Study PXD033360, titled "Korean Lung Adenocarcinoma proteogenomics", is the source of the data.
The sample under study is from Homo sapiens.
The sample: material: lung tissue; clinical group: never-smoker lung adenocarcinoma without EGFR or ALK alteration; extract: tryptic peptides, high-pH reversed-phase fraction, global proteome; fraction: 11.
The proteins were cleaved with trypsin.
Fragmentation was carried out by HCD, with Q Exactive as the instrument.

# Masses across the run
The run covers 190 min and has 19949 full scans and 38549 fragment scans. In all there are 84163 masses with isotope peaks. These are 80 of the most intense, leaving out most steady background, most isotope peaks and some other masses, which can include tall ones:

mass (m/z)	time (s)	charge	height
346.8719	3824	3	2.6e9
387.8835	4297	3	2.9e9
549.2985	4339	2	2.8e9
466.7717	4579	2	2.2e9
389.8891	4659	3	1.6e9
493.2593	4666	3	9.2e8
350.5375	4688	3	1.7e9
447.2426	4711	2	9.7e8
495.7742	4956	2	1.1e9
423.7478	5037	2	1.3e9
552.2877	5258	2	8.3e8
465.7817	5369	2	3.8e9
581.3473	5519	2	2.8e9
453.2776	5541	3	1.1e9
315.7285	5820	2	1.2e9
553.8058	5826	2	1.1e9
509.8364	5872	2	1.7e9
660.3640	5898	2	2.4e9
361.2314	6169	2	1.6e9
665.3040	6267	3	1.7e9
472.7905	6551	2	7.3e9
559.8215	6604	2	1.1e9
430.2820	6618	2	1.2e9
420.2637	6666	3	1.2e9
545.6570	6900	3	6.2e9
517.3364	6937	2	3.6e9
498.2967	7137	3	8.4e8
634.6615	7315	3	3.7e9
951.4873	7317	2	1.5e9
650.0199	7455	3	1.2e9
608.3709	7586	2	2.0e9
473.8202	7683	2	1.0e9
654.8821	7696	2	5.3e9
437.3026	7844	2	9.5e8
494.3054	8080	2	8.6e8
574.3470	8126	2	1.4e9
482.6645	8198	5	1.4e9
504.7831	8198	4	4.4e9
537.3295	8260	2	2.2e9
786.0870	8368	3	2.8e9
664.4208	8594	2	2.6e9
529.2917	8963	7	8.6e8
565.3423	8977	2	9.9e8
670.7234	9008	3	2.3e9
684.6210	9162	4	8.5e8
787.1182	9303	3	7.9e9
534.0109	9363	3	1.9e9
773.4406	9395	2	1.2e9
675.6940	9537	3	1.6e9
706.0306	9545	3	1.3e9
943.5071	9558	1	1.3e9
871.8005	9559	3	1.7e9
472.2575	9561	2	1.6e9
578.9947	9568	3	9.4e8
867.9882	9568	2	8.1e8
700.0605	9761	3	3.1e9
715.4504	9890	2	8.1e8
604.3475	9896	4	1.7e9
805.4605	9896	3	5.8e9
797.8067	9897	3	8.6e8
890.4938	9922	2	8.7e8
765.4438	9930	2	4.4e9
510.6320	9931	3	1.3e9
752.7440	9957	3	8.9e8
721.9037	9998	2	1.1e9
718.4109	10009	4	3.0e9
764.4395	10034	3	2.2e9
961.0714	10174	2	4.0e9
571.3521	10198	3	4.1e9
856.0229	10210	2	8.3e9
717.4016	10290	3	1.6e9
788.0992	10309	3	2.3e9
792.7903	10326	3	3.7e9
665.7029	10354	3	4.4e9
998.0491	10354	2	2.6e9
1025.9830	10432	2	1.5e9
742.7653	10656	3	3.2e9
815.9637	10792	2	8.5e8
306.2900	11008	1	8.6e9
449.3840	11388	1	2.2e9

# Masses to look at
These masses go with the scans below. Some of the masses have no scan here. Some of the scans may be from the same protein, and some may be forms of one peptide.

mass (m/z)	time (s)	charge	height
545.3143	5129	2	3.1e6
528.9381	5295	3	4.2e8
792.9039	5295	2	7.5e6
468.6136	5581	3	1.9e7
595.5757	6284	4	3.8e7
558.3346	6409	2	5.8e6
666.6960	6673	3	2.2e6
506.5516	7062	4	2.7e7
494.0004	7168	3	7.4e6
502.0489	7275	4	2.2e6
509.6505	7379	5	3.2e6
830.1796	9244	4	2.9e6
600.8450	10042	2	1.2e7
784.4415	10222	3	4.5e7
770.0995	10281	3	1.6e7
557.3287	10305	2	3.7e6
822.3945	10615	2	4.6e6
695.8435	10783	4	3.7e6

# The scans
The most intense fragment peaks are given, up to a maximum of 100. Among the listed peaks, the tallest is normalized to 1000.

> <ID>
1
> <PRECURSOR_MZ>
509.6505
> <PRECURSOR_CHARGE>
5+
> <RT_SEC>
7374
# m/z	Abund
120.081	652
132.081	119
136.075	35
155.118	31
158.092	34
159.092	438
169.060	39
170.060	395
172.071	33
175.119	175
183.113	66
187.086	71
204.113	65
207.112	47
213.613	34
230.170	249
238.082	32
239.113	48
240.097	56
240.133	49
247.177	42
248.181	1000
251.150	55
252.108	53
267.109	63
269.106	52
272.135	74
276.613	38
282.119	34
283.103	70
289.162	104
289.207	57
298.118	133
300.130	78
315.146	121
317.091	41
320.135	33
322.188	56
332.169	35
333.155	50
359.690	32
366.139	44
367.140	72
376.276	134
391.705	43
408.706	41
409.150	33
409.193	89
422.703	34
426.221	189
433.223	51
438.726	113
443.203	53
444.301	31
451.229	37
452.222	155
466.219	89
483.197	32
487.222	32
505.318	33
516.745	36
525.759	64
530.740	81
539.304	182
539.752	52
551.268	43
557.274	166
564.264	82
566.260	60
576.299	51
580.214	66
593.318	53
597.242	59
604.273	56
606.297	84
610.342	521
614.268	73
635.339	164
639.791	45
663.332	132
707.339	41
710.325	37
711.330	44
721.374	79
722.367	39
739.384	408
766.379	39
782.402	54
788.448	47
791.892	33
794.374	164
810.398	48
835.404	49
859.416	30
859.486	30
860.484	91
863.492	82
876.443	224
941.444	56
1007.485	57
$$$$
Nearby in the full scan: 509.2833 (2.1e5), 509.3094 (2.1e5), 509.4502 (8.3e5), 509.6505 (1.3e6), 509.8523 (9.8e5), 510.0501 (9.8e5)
Ranking:
#1 [+229.1629]-WQQGNIFSC[+57.0215]SVMHEALHNR selected as M+1 | 95%
From: Immunoglobulin heavy constant gamma 3 (IGHG3, P01860)
Fragment assignments: y1 175.119; y2 289.162; y3 426.221; y3++ 213.613; y4 539.304; y5 610.342; y6 739.384; y7 876.443; y7++ 438.726; y8 1007.485; y1-NH3 158.092; y2-NH3 272.135; y3-NH3 409.193; y5-NH3 593.318; y6-H2O 721.374; y7-NH3 859.416; int. QGN 300.130; int. ALH 322.188; int. HEAL 451.229; immonium F 120.081; immonium W 159.092; whole tag 230.170

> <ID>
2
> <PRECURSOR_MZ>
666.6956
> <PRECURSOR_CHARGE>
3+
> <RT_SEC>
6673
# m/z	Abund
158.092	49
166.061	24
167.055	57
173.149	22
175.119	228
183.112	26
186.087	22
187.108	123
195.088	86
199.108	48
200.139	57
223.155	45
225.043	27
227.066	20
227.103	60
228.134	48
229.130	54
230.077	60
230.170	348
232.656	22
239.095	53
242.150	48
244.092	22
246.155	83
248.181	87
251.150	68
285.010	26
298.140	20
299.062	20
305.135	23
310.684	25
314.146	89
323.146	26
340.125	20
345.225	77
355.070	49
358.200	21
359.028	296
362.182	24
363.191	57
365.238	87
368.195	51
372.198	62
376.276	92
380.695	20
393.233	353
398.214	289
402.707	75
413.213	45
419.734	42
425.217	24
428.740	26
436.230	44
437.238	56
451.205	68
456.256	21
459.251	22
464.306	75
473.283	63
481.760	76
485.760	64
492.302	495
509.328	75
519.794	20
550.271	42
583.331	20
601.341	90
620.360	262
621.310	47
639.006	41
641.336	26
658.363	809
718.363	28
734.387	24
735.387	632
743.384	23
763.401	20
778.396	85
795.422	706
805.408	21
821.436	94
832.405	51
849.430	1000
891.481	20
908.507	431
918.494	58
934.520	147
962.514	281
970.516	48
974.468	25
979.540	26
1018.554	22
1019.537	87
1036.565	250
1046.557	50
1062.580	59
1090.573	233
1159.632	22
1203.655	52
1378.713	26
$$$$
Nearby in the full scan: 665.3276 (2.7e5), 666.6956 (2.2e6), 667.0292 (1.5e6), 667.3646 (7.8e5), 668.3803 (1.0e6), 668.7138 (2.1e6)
Ranking:
#1 [+229.1629]-YVQDNIQLHGQQVAR | 99%
From: Methionine synthase reductase (MTRR, Q9UBK8)
Fragment assignments: y1 175.119; y2 246.155; y3 345.225; y4 473.283; y5 601.341; y6 658.363; y7 795.422; y7++ 398.214; y8 908.507; y9 1036.565; y12 1378.713; b1 393.233; b2 492.302; b3 620.360; b4 735.387; b5 849.430; b6 962.514; b7 1090.573; b8 1203.655; b11++ 763.401; y1-NH3 158.092; y2-NH3 229.130; y4-NH3 456.256; y6-NH3 641.336; y7-NH3 778.396; y8-NH3 891.481; y9-NH3 1019.537; b4-NH3 718.363; b5-NH3 832.405; a1 365.238; a2 464.306; a5 821.436; a6 934.520; a7 1062.580; int. GQ 186.087; int. HG 195.088; int. VQ-CO 200.139; int. LH-CO 223.155; int. VQ 228.134; int. DN 230.077; int. IQ 242.150; int. QD 244.092; int. LH 251.150; int. GQQ 314.146; int. HGQ 323.146; int. GQQV 413.213; int. QLHG 436.230; int. HGQQ 451.205; whole tag 230.170

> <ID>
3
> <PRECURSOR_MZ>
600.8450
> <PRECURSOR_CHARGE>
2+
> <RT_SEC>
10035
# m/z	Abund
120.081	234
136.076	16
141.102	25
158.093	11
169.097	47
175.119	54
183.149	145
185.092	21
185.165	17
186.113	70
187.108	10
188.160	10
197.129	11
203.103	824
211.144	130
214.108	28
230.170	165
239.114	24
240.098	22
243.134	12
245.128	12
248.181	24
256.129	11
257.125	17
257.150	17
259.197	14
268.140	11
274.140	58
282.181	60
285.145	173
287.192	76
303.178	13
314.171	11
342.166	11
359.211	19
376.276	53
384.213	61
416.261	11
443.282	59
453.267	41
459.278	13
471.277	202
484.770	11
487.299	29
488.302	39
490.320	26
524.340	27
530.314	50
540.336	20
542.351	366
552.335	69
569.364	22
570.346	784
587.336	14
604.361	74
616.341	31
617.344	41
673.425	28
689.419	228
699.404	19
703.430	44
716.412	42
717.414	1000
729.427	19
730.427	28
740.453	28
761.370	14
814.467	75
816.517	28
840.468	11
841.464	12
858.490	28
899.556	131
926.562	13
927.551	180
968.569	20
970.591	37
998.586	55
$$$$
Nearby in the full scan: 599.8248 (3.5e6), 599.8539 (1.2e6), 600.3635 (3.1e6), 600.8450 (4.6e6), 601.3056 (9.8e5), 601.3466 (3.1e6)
Ranking:
#1 [+229.1629]-GPSVFPLAPS | 99%
From: Immunoglobulin gamma-1 heavy chain (P0DOX5) (or a close relative)
Fragment assignments: y2 203.103; y3 274.140; b1 287.192; b3 471.277; b4 570.346; b5 717.414; b6 814.467; b7 927.551; b8 998.586; y2-H2O 185.092; y3-H2O 256.129; b3-H2O 453.267; b4-H2O 552.335; b5-H2O 699.404; a1 259.197; a3 443.282; a4 542.351; a5 689.419; a7 899.556; a8 970.591; int. AP-CO 141.102; int. AP 169.097; int. PL-CO 183.149; int. SV 187.108; int. PL 211.144; int. FP 245.128; int. PLA 282.181; immonium F 120.081; whole tag 230.170

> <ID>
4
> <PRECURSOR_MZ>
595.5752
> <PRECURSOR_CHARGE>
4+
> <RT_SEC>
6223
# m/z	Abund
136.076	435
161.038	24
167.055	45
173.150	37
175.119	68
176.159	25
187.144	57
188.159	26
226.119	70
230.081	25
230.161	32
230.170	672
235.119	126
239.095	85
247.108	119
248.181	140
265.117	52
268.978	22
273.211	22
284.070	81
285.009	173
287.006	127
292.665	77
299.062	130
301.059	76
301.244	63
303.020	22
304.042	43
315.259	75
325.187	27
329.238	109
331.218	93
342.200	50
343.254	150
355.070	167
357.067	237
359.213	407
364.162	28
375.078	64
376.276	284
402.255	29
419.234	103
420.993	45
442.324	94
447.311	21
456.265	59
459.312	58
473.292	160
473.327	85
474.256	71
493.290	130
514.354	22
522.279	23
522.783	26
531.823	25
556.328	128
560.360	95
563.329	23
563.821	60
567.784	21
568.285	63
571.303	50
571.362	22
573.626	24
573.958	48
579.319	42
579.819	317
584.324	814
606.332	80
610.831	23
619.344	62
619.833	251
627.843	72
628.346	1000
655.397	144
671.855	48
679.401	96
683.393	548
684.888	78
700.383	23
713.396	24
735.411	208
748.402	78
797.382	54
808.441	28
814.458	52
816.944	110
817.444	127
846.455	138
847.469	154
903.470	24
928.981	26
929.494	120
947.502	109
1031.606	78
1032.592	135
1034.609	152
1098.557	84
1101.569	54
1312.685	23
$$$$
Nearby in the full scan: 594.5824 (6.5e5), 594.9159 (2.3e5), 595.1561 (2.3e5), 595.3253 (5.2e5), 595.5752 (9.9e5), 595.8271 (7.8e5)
Ranking:
#1 [+229.1629]-EPQVYTLPPSREEM[+15.9949]TK[+229.1629] | 90%
From: Immunoglobulin heavy constant gamma 3 (IGHG3, P01860) (or a close relative)
Fragment assignments: y1 376.276; b1 359.213; b2 456.265; b3 584.324; b4 683.393; b5 846.455; b6 947.502; y2-H2O 459.312; y2-H2O++ 230.161; y3-CH4SO 560.360; b6-H2O 929.494; a1 331.218; a3 556.328; a4 655.397; int. PQV 325.187; immonium Y 136.076; whole tag 230.170

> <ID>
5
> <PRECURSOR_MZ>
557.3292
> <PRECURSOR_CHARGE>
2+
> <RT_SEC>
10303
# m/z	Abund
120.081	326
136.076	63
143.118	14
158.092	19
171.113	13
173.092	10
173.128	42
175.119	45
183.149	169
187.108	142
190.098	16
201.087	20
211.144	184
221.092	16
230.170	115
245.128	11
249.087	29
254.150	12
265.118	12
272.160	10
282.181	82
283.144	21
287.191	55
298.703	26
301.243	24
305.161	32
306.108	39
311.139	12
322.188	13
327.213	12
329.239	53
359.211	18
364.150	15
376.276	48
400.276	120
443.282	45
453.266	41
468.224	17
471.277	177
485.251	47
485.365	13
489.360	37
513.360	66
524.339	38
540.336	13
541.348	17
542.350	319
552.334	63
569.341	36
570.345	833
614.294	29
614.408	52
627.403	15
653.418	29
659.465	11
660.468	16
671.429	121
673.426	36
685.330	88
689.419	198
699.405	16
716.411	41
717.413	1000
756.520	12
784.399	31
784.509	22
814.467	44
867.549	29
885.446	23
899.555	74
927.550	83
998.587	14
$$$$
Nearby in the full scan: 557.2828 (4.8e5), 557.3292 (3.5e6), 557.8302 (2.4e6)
Against scan 3, this peptide measures about 87.03 Da lighter. Shared peaks include that scan's b1, b3, b4, b5, b6, b7 and b8. Shifted by that mass: scan 3's y3 to 187.108 (y2 here).
Ranking:
#1 [+229.1629]-GPSVFPLAP | 99%
From: Immunoglobulin heavy constant gamma 3 (IGHG3, P01860) (or a close relative)
Fragment assignments: y2 187.108; b1 287.191; b3 471.277; b4 570.345; b5 717.413; b6 814.467; b7 927.550; b8 998.587; y3-H2O 282.181; b3-H2O 453.266; b4-H2O 552.334; b5-H2O 699.405; a3 443.282; a4 542.350; a5 689.419; a7 899.555; int. PL-CO 183.149; int. PL 211.144; int. FP 245.128; immonium F 120.081; whole tag 230.170

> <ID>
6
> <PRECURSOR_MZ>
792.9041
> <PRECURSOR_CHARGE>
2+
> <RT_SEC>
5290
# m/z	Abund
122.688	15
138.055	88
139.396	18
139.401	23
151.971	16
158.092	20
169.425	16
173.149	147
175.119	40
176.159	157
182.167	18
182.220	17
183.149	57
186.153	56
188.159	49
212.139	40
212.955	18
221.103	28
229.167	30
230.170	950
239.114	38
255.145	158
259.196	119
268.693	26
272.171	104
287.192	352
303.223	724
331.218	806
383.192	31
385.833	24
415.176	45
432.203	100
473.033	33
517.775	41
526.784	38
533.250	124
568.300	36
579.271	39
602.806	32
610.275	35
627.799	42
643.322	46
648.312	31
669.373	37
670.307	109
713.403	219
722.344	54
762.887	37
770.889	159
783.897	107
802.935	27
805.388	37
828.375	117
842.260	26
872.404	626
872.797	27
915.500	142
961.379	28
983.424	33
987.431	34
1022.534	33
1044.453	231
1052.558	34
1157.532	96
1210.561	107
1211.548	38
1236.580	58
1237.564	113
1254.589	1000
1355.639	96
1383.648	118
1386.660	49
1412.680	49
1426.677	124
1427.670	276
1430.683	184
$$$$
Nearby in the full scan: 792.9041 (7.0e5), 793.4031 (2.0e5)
Ranking:
#1 [+229.1629]-TPLGDTTHTC[+57.0215]PR | 99%
From: Immunoglobulin heavy constant gamma 3 (IGHG3, P01860)
Fragment assignments: y1 175.119; y2 272.171; y3 432.203; y4 533.250; y5 670.307; y7 872.404; y8 987.431; y9 1044.453; y10 1157.532; y10++ 579.271; y11 1254.589; y11++ 627.799; b1 331.218; b5 713.403; b7 915.500; b8 1052.558; b8++ 526.784; y1-NH3 158.092; y2-NH3 255.145; y3-NH3 415.176; y11-H2O 1236.580; y11-NH3 1237.564; b8-H2O++ 517.775; b9-H2O++ 568.300; b10-H2O++ 648.312; a1 303.223; prec-H2O++ 783.897; int. TH-H2O 221.103; int. TH 239.114; int. PLGD 383.192; whole tag 230.170

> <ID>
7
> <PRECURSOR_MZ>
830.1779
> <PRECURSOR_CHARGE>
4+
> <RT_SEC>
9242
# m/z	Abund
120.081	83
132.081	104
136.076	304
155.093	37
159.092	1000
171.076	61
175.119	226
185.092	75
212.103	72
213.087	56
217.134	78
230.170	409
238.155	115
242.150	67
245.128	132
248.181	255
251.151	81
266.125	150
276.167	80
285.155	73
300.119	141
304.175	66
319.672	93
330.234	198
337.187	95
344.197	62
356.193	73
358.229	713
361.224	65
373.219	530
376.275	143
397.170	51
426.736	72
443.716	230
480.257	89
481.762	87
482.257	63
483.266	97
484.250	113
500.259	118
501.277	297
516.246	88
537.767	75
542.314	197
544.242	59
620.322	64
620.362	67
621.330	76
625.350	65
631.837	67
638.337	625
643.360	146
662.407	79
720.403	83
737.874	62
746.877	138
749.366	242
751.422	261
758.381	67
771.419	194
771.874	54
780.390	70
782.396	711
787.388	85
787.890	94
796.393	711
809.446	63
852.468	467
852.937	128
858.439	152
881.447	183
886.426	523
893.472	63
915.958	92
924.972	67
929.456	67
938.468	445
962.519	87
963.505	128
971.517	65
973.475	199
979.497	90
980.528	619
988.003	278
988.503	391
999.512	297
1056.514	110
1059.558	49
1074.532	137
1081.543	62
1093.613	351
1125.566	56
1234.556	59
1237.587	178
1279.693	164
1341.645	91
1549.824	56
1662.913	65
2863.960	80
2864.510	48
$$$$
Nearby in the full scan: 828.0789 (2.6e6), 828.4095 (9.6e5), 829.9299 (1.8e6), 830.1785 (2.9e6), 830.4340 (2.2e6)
Ranking:
#1 [+229.1629]-QPSTQSDTYSM[+15.9949]LALGNVWLQTLHQPTR | 99%
From: RNA polymerase-associated protein CTR9 homolog (CTR9, Q6PD62)
Fragment assignments: y1 175.119; y2 276.167; y3 373.219; y4 501.277; y5 638.337; y5++ 319.672; y6 751.422; y7 852.468; y7++ 426.736; y8 980.528; y9 1093.613; y10 1279.693; y13 1549.824; y14 1662.913; b1 358.229; b3 542.314; b4 643.360; b5 771.419; b7 973.475; b8 1074.532; b9 1237.587; y3-NH3 356.193; y4-H2O 483.266; y4-NH3 484.250; y5-H2O 620.322; y8-H2O 962.519; y8-NH3 963.505; y8-H2O++ 481.762; y8-NH3++ 482.257; y10-NH3++ 631.837; b4-H2O 625.350; b8-H2O 1056.514; a1 330.234; int. PS 185.092; int. LQ 242.150; int. LH 251.151; int. HQ 266.125; int. LGN 285.155; int. QTLH 480.257; immonium Y 136.076; immonium W 159.092; whole tag 230.170

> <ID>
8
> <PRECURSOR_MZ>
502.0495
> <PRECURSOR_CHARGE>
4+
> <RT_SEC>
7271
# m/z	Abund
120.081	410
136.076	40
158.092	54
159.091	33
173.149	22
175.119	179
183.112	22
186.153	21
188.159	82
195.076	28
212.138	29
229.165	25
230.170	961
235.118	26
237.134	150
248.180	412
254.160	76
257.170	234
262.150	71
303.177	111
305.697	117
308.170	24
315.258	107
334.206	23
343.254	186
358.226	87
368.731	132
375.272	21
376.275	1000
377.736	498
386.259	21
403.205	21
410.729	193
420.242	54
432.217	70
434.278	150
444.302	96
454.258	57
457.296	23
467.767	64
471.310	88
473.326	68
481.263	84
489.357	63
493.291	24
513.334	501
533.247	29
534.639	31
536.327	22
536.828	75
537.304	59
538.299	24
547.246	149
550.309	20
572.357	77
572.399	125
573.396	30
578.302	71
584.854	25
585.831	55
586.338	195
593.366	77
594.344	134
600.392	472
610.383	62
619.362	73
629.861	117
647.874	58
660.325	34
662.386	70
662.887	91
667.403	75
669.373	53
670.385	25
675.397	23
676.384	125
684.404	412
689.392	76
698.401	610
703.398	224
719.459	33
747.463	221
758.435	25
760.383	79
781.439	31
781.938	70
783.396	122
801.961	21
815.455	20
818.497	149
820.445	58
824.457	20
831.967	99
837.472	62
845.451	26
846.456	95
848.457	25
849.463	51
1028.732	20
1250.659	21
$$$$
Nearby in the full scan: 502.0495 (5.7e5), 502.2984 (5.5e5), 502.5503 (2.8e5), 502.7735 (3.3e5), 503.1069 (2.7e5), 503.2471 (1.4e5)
Ranking:
#1 [+229.1629]-LTGVFAPRPS[-18.0106]TGPHK[+229.1629] | 85%
#2 [+229.1629]-LTGVFAPRPST[-18.0106]GPHK[+229.1629] | 5%
From: Small ribosomal subunit protein eS4, X isoform (RPS4X, P62701) (or a close relative)
Fragment assignments (top candidate): y1 376.275; y2 513.334; y2++ 257.170; y3 610.383; y3++ 305.697; y4 667.403; y4++ 334.206; y6 837.472; y7++ 467.767; y9++ 594.344; y10++ 629.861; y10+++ 420.242; y11++ 703.398; y13++ 781.439; y14++ 831.967; b1 343.254; b2 444.302; b4 600.392; b5 747.463; b6 818.497; b8++ 536.327; b9++ 584.854; b10++ 619.362; b12++ 698.401; b14++ 815.455; y3-NH3 593.366; y6-NH3 820.445; y6-NH3++ 410.729; y8-NH3++ 537.304; y9-NH3++ 585.831; b12-H2O++ 689.392; a1 315.258; a3 473.326; a4 572.399; a5 719.459; int. PH 235.118; int. PR 254.160; int. PRPS[-18.0106]TG 578.302; immonium F 120.081; whole tag 230.170

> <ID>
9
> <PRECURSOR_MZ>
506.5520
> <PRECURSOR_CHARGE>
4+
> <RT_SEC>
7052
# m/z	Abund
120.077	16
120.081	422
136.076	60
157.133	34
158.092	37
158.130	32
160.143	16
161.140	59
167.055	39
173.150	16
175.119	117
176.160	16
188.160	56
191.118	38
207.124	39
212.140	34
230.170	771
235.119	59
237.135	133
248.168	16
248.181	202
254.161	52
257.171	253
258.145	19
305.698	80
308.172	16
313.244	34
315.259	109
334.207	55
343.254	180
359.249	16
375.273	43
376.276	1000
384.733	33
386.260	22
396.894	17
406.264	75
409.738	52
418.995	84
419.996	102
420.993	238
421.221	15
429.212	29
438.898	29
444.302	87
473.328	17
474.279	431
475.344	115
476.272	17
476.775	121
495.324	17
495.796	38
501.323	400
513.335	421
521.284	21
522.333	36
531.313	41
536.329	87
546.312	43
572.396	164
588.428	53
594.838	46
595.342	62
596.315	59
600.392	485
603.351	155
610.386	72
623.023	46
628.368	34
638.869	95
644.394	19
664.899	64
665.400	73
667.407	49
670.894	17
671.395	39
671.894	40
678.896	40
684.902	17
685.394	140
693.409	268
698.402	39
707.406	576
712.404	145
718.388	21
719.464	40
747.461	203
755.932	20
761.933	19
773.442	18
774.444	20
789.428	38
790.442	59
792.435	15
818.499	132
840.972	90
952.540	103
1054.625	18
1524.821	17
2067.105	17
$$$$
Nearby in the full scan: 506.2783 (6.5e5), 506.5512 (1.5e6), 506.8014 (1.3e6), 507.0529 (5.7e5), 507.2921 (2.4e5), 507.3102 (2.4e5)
Against scan 8, this peptide measures about 18.01 Da heavier. Shared peaks include that scan's b8++, y1, y2, y2++, y3, y3++, y4 and y4++. Moved by the same mass, divided by the ion's charge: that scan's b10++ to 628.368, b12++ to 707.406, y7++ to 476.775, y9++ to 603.351, y10++ to 638.869.
Ranking:
#1 [+229.1629]-LTGVFAPRPSTGPHK[+229.1629] | 99%
From: Small ribosomal subunit protein eS4, X isoform (RPS4X, P62701) (or a close relative)
Fragment assignments: y1 376.276; y2 513.335; y2++ 257.171; y3 610.386; y3++ 305.698; y4 667.407; y4++ 334.207; y5++ 384.733; y7 952.540; y7++ 476.775; y9++ 603.351; y10++ 638.869; y11++ 712.404; y12++ 761.933; y13++ 790.442; y14++ 840.972; y14++++ 420.993; b1 343.254; b2 444.302; b3 501.323; b4 600.392; b5 747.461; b6 818.499; b8++ 536.329; b10++ 628.368; b11++ 678.896; b12++ 707.406; b13++ 755.932; y1-NH3 359.249; y2-H2O 495.324; y8-NH3++ 546.312; y9-NH3++ 594.838; b8-NH3 1054.625; b12-H2O++ 698.402; a1 315.259; a3 473.328; a4 572.396; a5 719.464; int. PH-CO 207.124; int. PH 235.119; int. PR 254.161; int. TGV 258.145; int. PRPSTG 596.315; immonium F 120.081; whole tag 230.170; y9-NH3++ M+1 595.342

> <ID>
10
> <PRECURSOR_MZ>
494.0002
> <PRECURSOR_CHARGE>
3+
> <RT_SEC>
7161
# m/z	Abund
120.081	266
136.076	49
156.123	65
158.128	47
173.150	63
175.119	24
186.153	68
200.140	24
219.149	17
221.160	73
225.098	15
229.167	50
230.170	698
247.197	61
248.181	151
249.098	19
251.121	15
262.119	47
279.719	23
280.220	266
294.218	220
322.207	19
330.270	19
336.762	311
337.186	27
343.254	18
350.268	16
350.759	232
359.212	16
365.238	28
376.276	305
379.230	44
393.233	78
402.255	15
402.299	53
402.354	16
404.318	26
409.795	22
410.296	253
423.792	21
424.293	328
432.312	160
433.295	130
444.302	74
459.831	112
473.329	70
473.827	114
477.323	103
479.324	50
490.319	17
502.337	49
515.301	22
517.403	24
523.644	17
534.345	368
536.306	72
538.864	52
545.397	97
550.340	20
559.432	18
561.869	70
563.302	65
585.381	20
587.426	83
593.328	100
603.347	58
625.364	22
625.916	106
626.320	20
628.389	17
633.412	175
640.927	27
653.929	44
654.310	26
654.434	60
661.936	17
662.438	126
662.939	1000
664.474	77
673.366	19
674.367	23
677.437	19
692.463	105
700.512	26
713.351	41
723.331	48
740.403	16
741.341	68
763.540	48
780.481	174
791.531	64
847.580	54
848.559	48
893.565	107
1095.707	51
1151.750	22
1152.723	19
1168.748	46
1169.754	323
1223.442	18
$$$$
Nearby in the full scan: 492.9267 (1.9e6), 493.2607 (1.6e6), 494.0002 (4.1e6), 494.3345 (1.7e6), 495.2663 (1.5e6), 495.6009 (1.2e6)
Ranking:
#1 [+229.1629]-K[+229.1629]IFVGTK[+229.1629] | 99%
From: Small ribosomal subunit protein eS4, X isoform (RPS4X, P62701)
Fragment assignments: y1 376.276; y2 477.323; y3 534.345; y4 633.412; y5 780.481; y6 893.565; b1 587.426; b1++ 294.218; b2 700.512; b2++ 350.759; b3 847.580; b3++ 424.293; b4++ 473.827; b5++ 502.337; a1 559.432; immonium F 120.081; whole tag 230.170

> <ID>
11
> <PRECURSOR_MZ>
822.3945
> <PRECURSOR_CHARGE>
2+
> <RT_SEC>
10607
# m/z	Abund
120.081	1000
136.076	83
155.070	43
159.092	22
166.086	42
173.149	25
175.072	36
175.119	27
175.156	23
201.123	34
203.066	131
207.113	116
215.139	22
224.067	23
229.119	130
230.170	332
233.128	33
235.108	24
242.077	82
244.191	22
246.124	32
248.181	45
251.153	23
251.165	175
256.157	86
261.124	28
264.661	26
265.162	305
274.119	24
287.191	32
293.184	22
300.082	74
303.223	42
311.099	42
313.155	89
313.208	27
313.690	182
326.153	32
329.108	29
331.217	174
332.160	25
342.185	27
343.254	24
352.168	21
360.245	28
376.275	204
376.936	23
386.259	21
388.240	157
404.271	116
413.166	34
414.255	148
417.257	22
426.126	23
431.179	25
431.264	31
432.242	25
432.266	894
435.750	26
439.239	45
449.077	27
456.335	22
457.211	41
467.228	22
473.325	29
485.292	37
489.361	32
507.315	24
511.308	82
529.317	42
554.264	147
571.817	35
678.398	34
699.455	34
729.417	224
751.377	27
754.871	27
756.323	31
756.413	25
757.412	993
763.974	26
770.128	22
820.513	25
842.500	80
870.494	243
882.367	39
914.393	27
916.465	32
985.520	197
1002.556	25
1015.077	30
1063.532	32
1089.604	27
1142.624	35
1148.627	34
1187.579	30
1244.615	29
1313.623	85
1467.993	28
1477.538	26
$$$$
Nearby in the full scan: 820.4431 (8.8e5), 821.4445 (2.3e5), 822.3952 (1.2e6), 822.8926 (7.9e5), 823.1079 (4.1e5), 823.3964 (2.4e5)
Ranking:
#1 [+229.1629]-TTPPMLDSDGSFF | 99%
From: Immunoglobulin heavy constant gamma 3 (IGHG3, P01860) (or a close relative)
Fragment assignments: y1 166.086; y2 313.155; y4 457.211; b1 331.217; b2 432.266; b3 529.317; b5 757.412; b6 870.494; b7 985.520; b9 1187.579; b10 1244.615; b2-H2O 414.255; b3-H2O 511.308; b11-H2O 1313.623; a1 303.223; a2 404.271; a5 729.417; a6 842.500; int. DS-CO 175.072; int. LD-CO 201.123; int. DS 203.066; int. SF-CO 207.113; int. LD 229.119; int. SF 235.108; int. PPM 326.153; int. PML 342.185; int. LDSD 431.179; int. PPML 439.239; int. PPMLD 554.264; immonium F 120.081; whole tag 230.170

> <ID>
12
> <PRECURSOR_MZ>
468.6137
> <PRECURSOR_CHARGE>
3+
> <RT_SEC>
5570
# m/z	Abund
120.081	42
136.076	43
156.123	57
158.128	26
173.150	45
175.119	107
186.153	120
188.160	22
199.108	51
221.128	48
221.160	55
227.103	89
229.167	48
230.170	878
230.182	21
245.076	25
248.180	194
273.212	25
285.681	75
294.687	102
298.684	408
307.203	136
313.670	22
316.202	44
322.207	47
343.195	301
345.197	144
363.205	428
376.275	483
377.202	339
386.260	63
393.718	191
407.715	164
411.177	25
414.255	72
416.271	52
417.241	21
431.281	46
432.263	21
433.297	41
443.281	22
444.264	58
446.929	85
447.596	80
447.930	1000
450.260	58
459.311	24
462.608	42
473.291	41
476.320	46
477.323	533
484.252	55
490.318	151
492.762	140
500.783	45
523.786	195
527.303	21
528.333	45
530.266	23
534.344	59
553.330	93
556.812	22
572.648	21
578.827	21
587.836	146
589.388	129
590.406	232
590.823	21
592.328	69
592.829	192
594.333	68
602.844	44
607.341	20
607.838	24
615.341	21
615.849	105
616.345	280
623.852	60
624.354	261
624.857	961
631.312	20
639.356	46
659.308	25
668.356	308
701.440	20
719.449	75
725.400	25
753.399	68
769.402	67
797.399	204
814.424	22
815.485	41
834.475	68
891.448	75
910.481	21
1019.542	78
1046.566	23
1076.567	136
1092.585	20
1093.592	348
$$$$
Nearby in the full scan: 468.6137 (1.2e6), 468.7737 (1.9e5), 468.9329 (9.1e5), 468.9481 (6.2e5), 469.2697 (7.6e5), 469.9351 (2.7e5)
Ranking:
#1 [+229.1629]-PSRDELTK[+229.1629] | 99%
From: Immunoglobulin gamma-1 heavy chain (P0DOX5) (or a close relative)
Fragment assignments: y1 376.275; y2 477.323; y3 590.406; y4 719.449; y5 834.475; b2 414.255; b3++ 285.681; b4++ 343.195; b5 814.424; b5++ 407.715; y2-H2O 459.311; y4-H2O 701.440; b3-NH3 553.330; b4-NH3 668.356; b5-NH3 797.399; b6-NH3 910.481; a2 386.260; prec-H2O+++ 462.608; whole tag 230.170

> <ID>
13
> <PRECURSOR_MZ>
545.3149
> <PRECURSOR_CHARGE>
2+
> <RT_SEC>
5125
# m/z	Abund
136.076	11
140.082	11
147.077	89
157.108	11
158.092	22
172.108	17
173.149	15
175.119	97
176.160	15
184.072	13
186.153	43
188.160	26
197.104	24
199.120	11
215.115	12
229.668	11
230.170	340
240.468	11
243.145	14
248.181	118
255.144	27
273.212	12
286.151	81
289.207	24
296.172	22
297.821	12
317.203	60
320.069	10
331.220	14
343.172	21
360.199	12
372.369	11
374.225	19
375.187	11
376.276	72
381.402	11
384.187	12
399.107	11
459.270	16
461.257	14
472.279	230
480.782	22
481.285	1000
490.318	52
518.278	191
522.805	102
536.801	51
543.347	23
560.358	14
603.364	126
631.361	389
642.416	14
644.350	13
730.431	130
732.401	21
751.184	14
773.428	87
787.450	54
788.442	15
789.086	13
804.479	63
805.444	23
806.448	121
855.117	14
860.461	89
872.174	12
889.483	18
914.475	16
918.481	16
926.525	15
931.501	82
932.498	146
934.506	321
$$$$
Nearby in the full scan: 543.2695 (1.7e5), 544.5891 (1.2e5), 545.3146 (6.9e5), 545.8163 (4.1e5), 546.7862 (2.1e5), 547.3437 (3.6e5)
Ranking:
#1 [+229.1629]-SGSGLVGRQ | 99%
From: Clusterin (CLU, P10909)
Fragment assignments: y1 147.077; y3 360.199; y4 459.270; y8 773.428; b1 317.203; b2 374.225; b3 461.257; b4 518.278; b5 631.361; b6 730.431; b7 787.450; b8++ 472.279; y2-NH3 286.151; y3-NH3 343.172; b8-NH3 926.525; a1 289.207; a5 603.364; prec-NH3++ 536.801; whole tag 230.170

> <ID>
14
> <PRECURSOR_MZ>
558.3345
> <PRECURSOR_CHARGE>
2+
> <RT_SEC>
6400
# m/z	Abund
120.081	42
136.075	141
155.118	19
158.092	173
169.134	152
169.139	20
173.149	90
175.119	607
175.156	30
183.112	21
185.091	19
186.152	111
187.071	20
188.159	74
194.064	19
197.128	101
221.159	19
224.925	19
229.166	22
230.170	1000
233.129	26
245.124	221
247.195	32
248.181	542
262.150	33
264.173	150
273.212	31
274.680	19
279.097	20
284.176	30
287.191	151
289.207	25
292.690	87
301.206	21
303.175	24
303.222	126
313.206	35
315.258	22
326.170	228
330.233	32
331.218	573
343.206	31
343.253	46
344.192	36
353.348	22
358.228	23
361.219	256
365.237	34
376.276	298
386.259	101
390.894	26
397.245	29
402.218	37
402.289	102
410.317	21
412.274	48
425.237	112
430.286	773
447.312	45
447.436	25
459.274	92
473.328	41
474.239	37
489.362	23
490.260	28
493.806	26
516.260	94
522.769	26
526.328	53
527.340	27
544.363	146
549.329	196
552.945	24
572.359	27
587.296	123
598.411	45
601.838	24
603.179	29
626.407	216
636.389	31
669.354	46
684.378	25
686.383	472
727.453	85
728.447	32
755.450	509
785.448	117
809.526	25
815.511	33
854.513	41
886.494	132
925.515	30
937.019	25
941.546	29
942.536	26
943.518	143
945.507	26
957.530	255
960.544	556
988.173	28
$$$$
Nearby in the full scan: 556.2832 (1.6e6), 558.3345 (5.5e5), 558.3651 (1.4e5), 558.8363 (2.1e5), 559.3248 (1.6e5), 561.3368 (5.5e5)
Ranking:
#1 [+229.1629]-TVPVEVSR | 99%
From: Clusterin (CLU, P10909)
Fragment assignments: y1 175.119; y2 262.150; y3 361.219; y4 490.260; y6 686.383; y7 785.448; b1 331.218; b2 430.286; b3 527.340; b4 626.407; b5 755.450; b6 854.513; b7 941.546; y1-NH3 158.092; y2-NH3 245.124; y3-H2O 343.206; y3-NH3 344.192; y6-NH3 669.354; b2-H2O 412.274; a1 303.222; a2 402.289; a4 598.411; a5 727.453; prec-H2O++ 549.329; int. VP-CO 169.134; int. VP 197.128; int. PVE 326.170; int. VPVE 425.237; whole tag 230.170

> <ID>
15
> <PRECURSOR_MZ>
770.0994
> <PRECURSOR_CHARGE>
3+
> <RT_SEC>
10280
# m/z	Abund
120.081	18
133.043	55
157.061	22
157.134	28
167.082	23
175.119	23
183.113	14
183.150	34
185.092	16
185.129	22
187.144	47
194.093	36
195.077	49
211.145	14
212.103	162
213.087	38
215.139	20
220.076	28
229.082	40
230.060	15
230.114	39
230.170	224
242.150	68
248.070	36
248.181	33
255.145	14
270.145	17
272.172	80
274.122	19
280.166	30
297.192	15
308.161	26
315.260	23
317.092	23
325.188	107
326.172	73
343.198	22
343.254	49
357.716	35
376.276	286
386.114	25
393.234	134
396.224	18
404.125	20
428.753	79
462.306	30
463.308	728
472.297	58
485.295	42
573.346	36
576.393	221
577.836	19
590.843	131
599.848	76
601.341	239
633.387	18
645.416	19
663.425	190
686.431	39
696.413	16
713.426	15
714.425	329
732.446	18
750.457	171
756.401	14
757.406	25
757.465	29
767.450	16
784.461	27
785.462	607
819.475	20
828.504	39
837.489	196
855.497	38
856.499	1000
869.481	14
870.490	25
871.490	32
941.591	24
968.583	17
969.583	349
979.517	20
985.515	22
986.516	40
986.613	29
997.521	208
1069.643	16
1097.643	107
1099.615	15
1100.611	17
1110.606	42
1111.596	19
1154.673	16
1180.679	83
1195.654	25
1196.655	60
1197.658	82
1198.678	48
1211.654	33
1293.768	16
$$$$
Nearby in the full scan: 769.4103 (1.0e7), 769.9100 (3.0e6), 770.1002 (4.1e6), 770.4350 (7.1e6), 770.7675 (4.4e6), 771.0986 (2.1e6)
Ranking:
#1 [+229.1629]-LEELAALQTLC[+57.0215]SSSISK[+229.1629] | 99%
From: Transmembrane protein 120B (TMEM120B, A0PK00)
Fragment assignments: y1 376.276; y2 463.308; y3 576.393; y4 663.425; y5 750.457; y6 837.489; y7 997.521; y8 1110.606; y9 1211.654; b1 343.254; b2 472.297; b3 601.341; b4 714.425; b5 785.462; b6 856.499; b7 969.583; b8 1097.643; y4-H2O 645.416; y5-H2O 732.446; y6-H2O 819.475; y7-H2O 979.517; b4-H2O 696.413; b5-H2O 767.450; b9-H2O 1180.679; b10-H2O 1293.768; a1 315.260; a3 573.346; a4 686.431; a5 757.465; a6 828.504; a7 941.591; a8 1069.643; int. LA-CO 157.134; int. LA 185.129; int. TL-CO 187.144; int. QT-H2O 212.103; int. TL 215.139; int. C[+57.0215]S-CO 220.076; int. C[+57.0215]S-H2O 230.060; int. QT 230.114; int. LQ 242.150; int. C[+57.0215]S 248.070; int. LC[+57.0215] 274.122; int. LQT-H2O 325.188; int. LQT 343.198; immonium C(cam) 133.043; whole tag 230.170

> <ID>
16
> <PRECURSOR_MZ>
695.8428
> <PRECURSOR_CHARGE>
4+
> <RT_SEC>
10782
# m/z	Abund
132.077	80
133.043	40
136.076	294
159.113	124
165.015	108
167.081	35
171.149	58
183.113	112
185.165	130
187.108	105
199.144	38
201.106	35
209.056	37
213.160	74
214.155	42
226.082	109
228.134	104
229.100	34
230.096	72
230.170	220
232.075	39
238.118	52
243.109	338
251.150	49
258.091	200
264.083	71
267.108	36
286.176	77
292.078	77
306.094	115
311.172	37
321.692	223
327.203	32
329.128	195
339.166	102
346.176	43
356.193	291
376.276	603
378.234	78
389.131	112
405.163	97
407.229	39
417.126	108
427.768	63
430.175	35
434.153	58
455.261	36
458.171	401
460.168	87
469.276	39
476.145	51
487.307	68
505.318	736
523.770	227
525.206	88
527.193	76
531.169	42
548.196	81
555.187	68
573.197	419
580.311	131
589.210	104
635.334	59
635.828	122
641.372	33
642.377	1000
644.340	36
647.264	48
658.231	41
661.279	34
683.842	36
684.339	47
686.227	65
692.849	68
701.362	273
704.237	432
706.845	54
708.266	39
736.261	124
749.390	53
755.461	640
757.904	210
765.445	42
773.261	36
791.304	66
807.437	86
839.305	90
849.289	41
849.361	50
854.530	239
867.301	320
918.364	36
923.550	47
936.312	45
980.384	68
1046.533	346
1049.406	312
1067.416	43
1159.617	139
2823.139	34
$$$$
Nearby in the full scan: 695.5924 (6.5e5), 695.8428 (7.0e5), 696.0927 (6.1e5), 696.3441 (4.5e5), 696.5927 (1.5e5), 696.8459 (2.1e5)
Ranking: no reliable match

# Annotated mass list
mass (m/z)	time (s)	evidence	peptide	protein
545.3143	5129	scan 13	[+229.1629]-SGSGLVGRQ	CLU
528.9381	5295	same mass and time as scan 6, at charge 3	[+229.1629]-TPLGDTTHTC[+57.0215]PR	IGHG3
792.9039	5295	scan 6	[+229.1629]-TPLGDTTHTC[+57.0215]PR	IGHG3
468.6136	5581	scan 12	[+229.1629]-PSRDELTK[+229.1629]	Immunoglobulin gamma-1 heavy chain (P0DOX5) (or a close relative)
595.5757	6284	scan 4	[+229.1629]-EPQVYTLPPSREEM[+15.9949]TK[+229.1629]	IGHG3 (or a close relative)
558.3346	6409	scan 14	[+229.1629]-TVPVEVSR	CLU
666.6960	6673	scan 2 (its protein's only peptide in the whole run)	[+229.1629]-YVQDNIQLHGQQVAR	MTRR (rests on one peptide)
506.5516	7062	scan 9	[+229.1629]-LTGVFAPRPSTGPHK[+229.1629]	RPS4X (or a close relative)
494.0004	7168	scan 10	[+229.1629]-K[+229.1629]IFVGTK[+229.1629]	RPS4X
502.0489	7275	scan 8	[+229.1629]-LTGVFAPRPS[-18.0106]TGPHK[+229.1629] (site uncertain)	RPS4X (or a close relative)
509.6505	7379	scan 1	[+229.1629]-WQQGNIFSC[+57.0215]SVMHEALHNR selected as M+1	IGHG3
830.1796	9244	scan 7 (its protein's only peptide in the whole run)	[+229.1629]-QPSTQSDTYSM[+15.9949]LALGNVWLQTLHQPTR	CTR9 (rests on one peptide)
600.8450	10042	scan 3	[+229.1629]-GPSVFPLAPS	Immunoglobulin gamma-1 heavy chain (P0DOX5) (or a close relative)
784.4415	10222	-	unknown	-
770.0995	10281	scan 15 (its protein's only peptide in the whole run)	[+229.1629]-LEELAALQTLC[+57.0215]SSSISK[+229.1629]	TMEM120B (rests on one peptide)
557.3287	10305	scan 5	[+229.1629]-GPSVFPLAP	IGHG3 (or a close relative)
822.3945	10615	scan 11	[+229.1629]-TTPPMLDSDGSFF	IGHG3 (or a close relative)
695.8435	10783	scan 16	unknown	-

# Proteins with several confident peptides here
- Scans 1, 4, 5, 6 and 11: 5 peptides of Immunoglobulin heavy constant gamma 3 (IGHG3, P01860). These scans cover residues 5-13, 102-113, 275-290, 323-335 and 347-365 of its 446 residues. 3 of the peptides could also come from a close relative.
- Scans 3 and 12: 2 peptides of Immunoglobulin gamma-1 heavy chain (P0DOX5). These scans cover residues 124-133 and 355-362 of its 449 residues. Each could also come from a close relative.
- Scans 8, 9 and 10: 2 peptides of Small ribosomal subunit protein eS4, X isoform (RPS4X, P62701). These scans cover residues 23-37 and 128-134 of its 263 residues. 1 of the peptides could also come from a close relative.
- Scans 13 and 14: 2 peptides of Clusterin (CLU, P10909). These scans cover residues 131-139 and 418-425 of its 449 residues.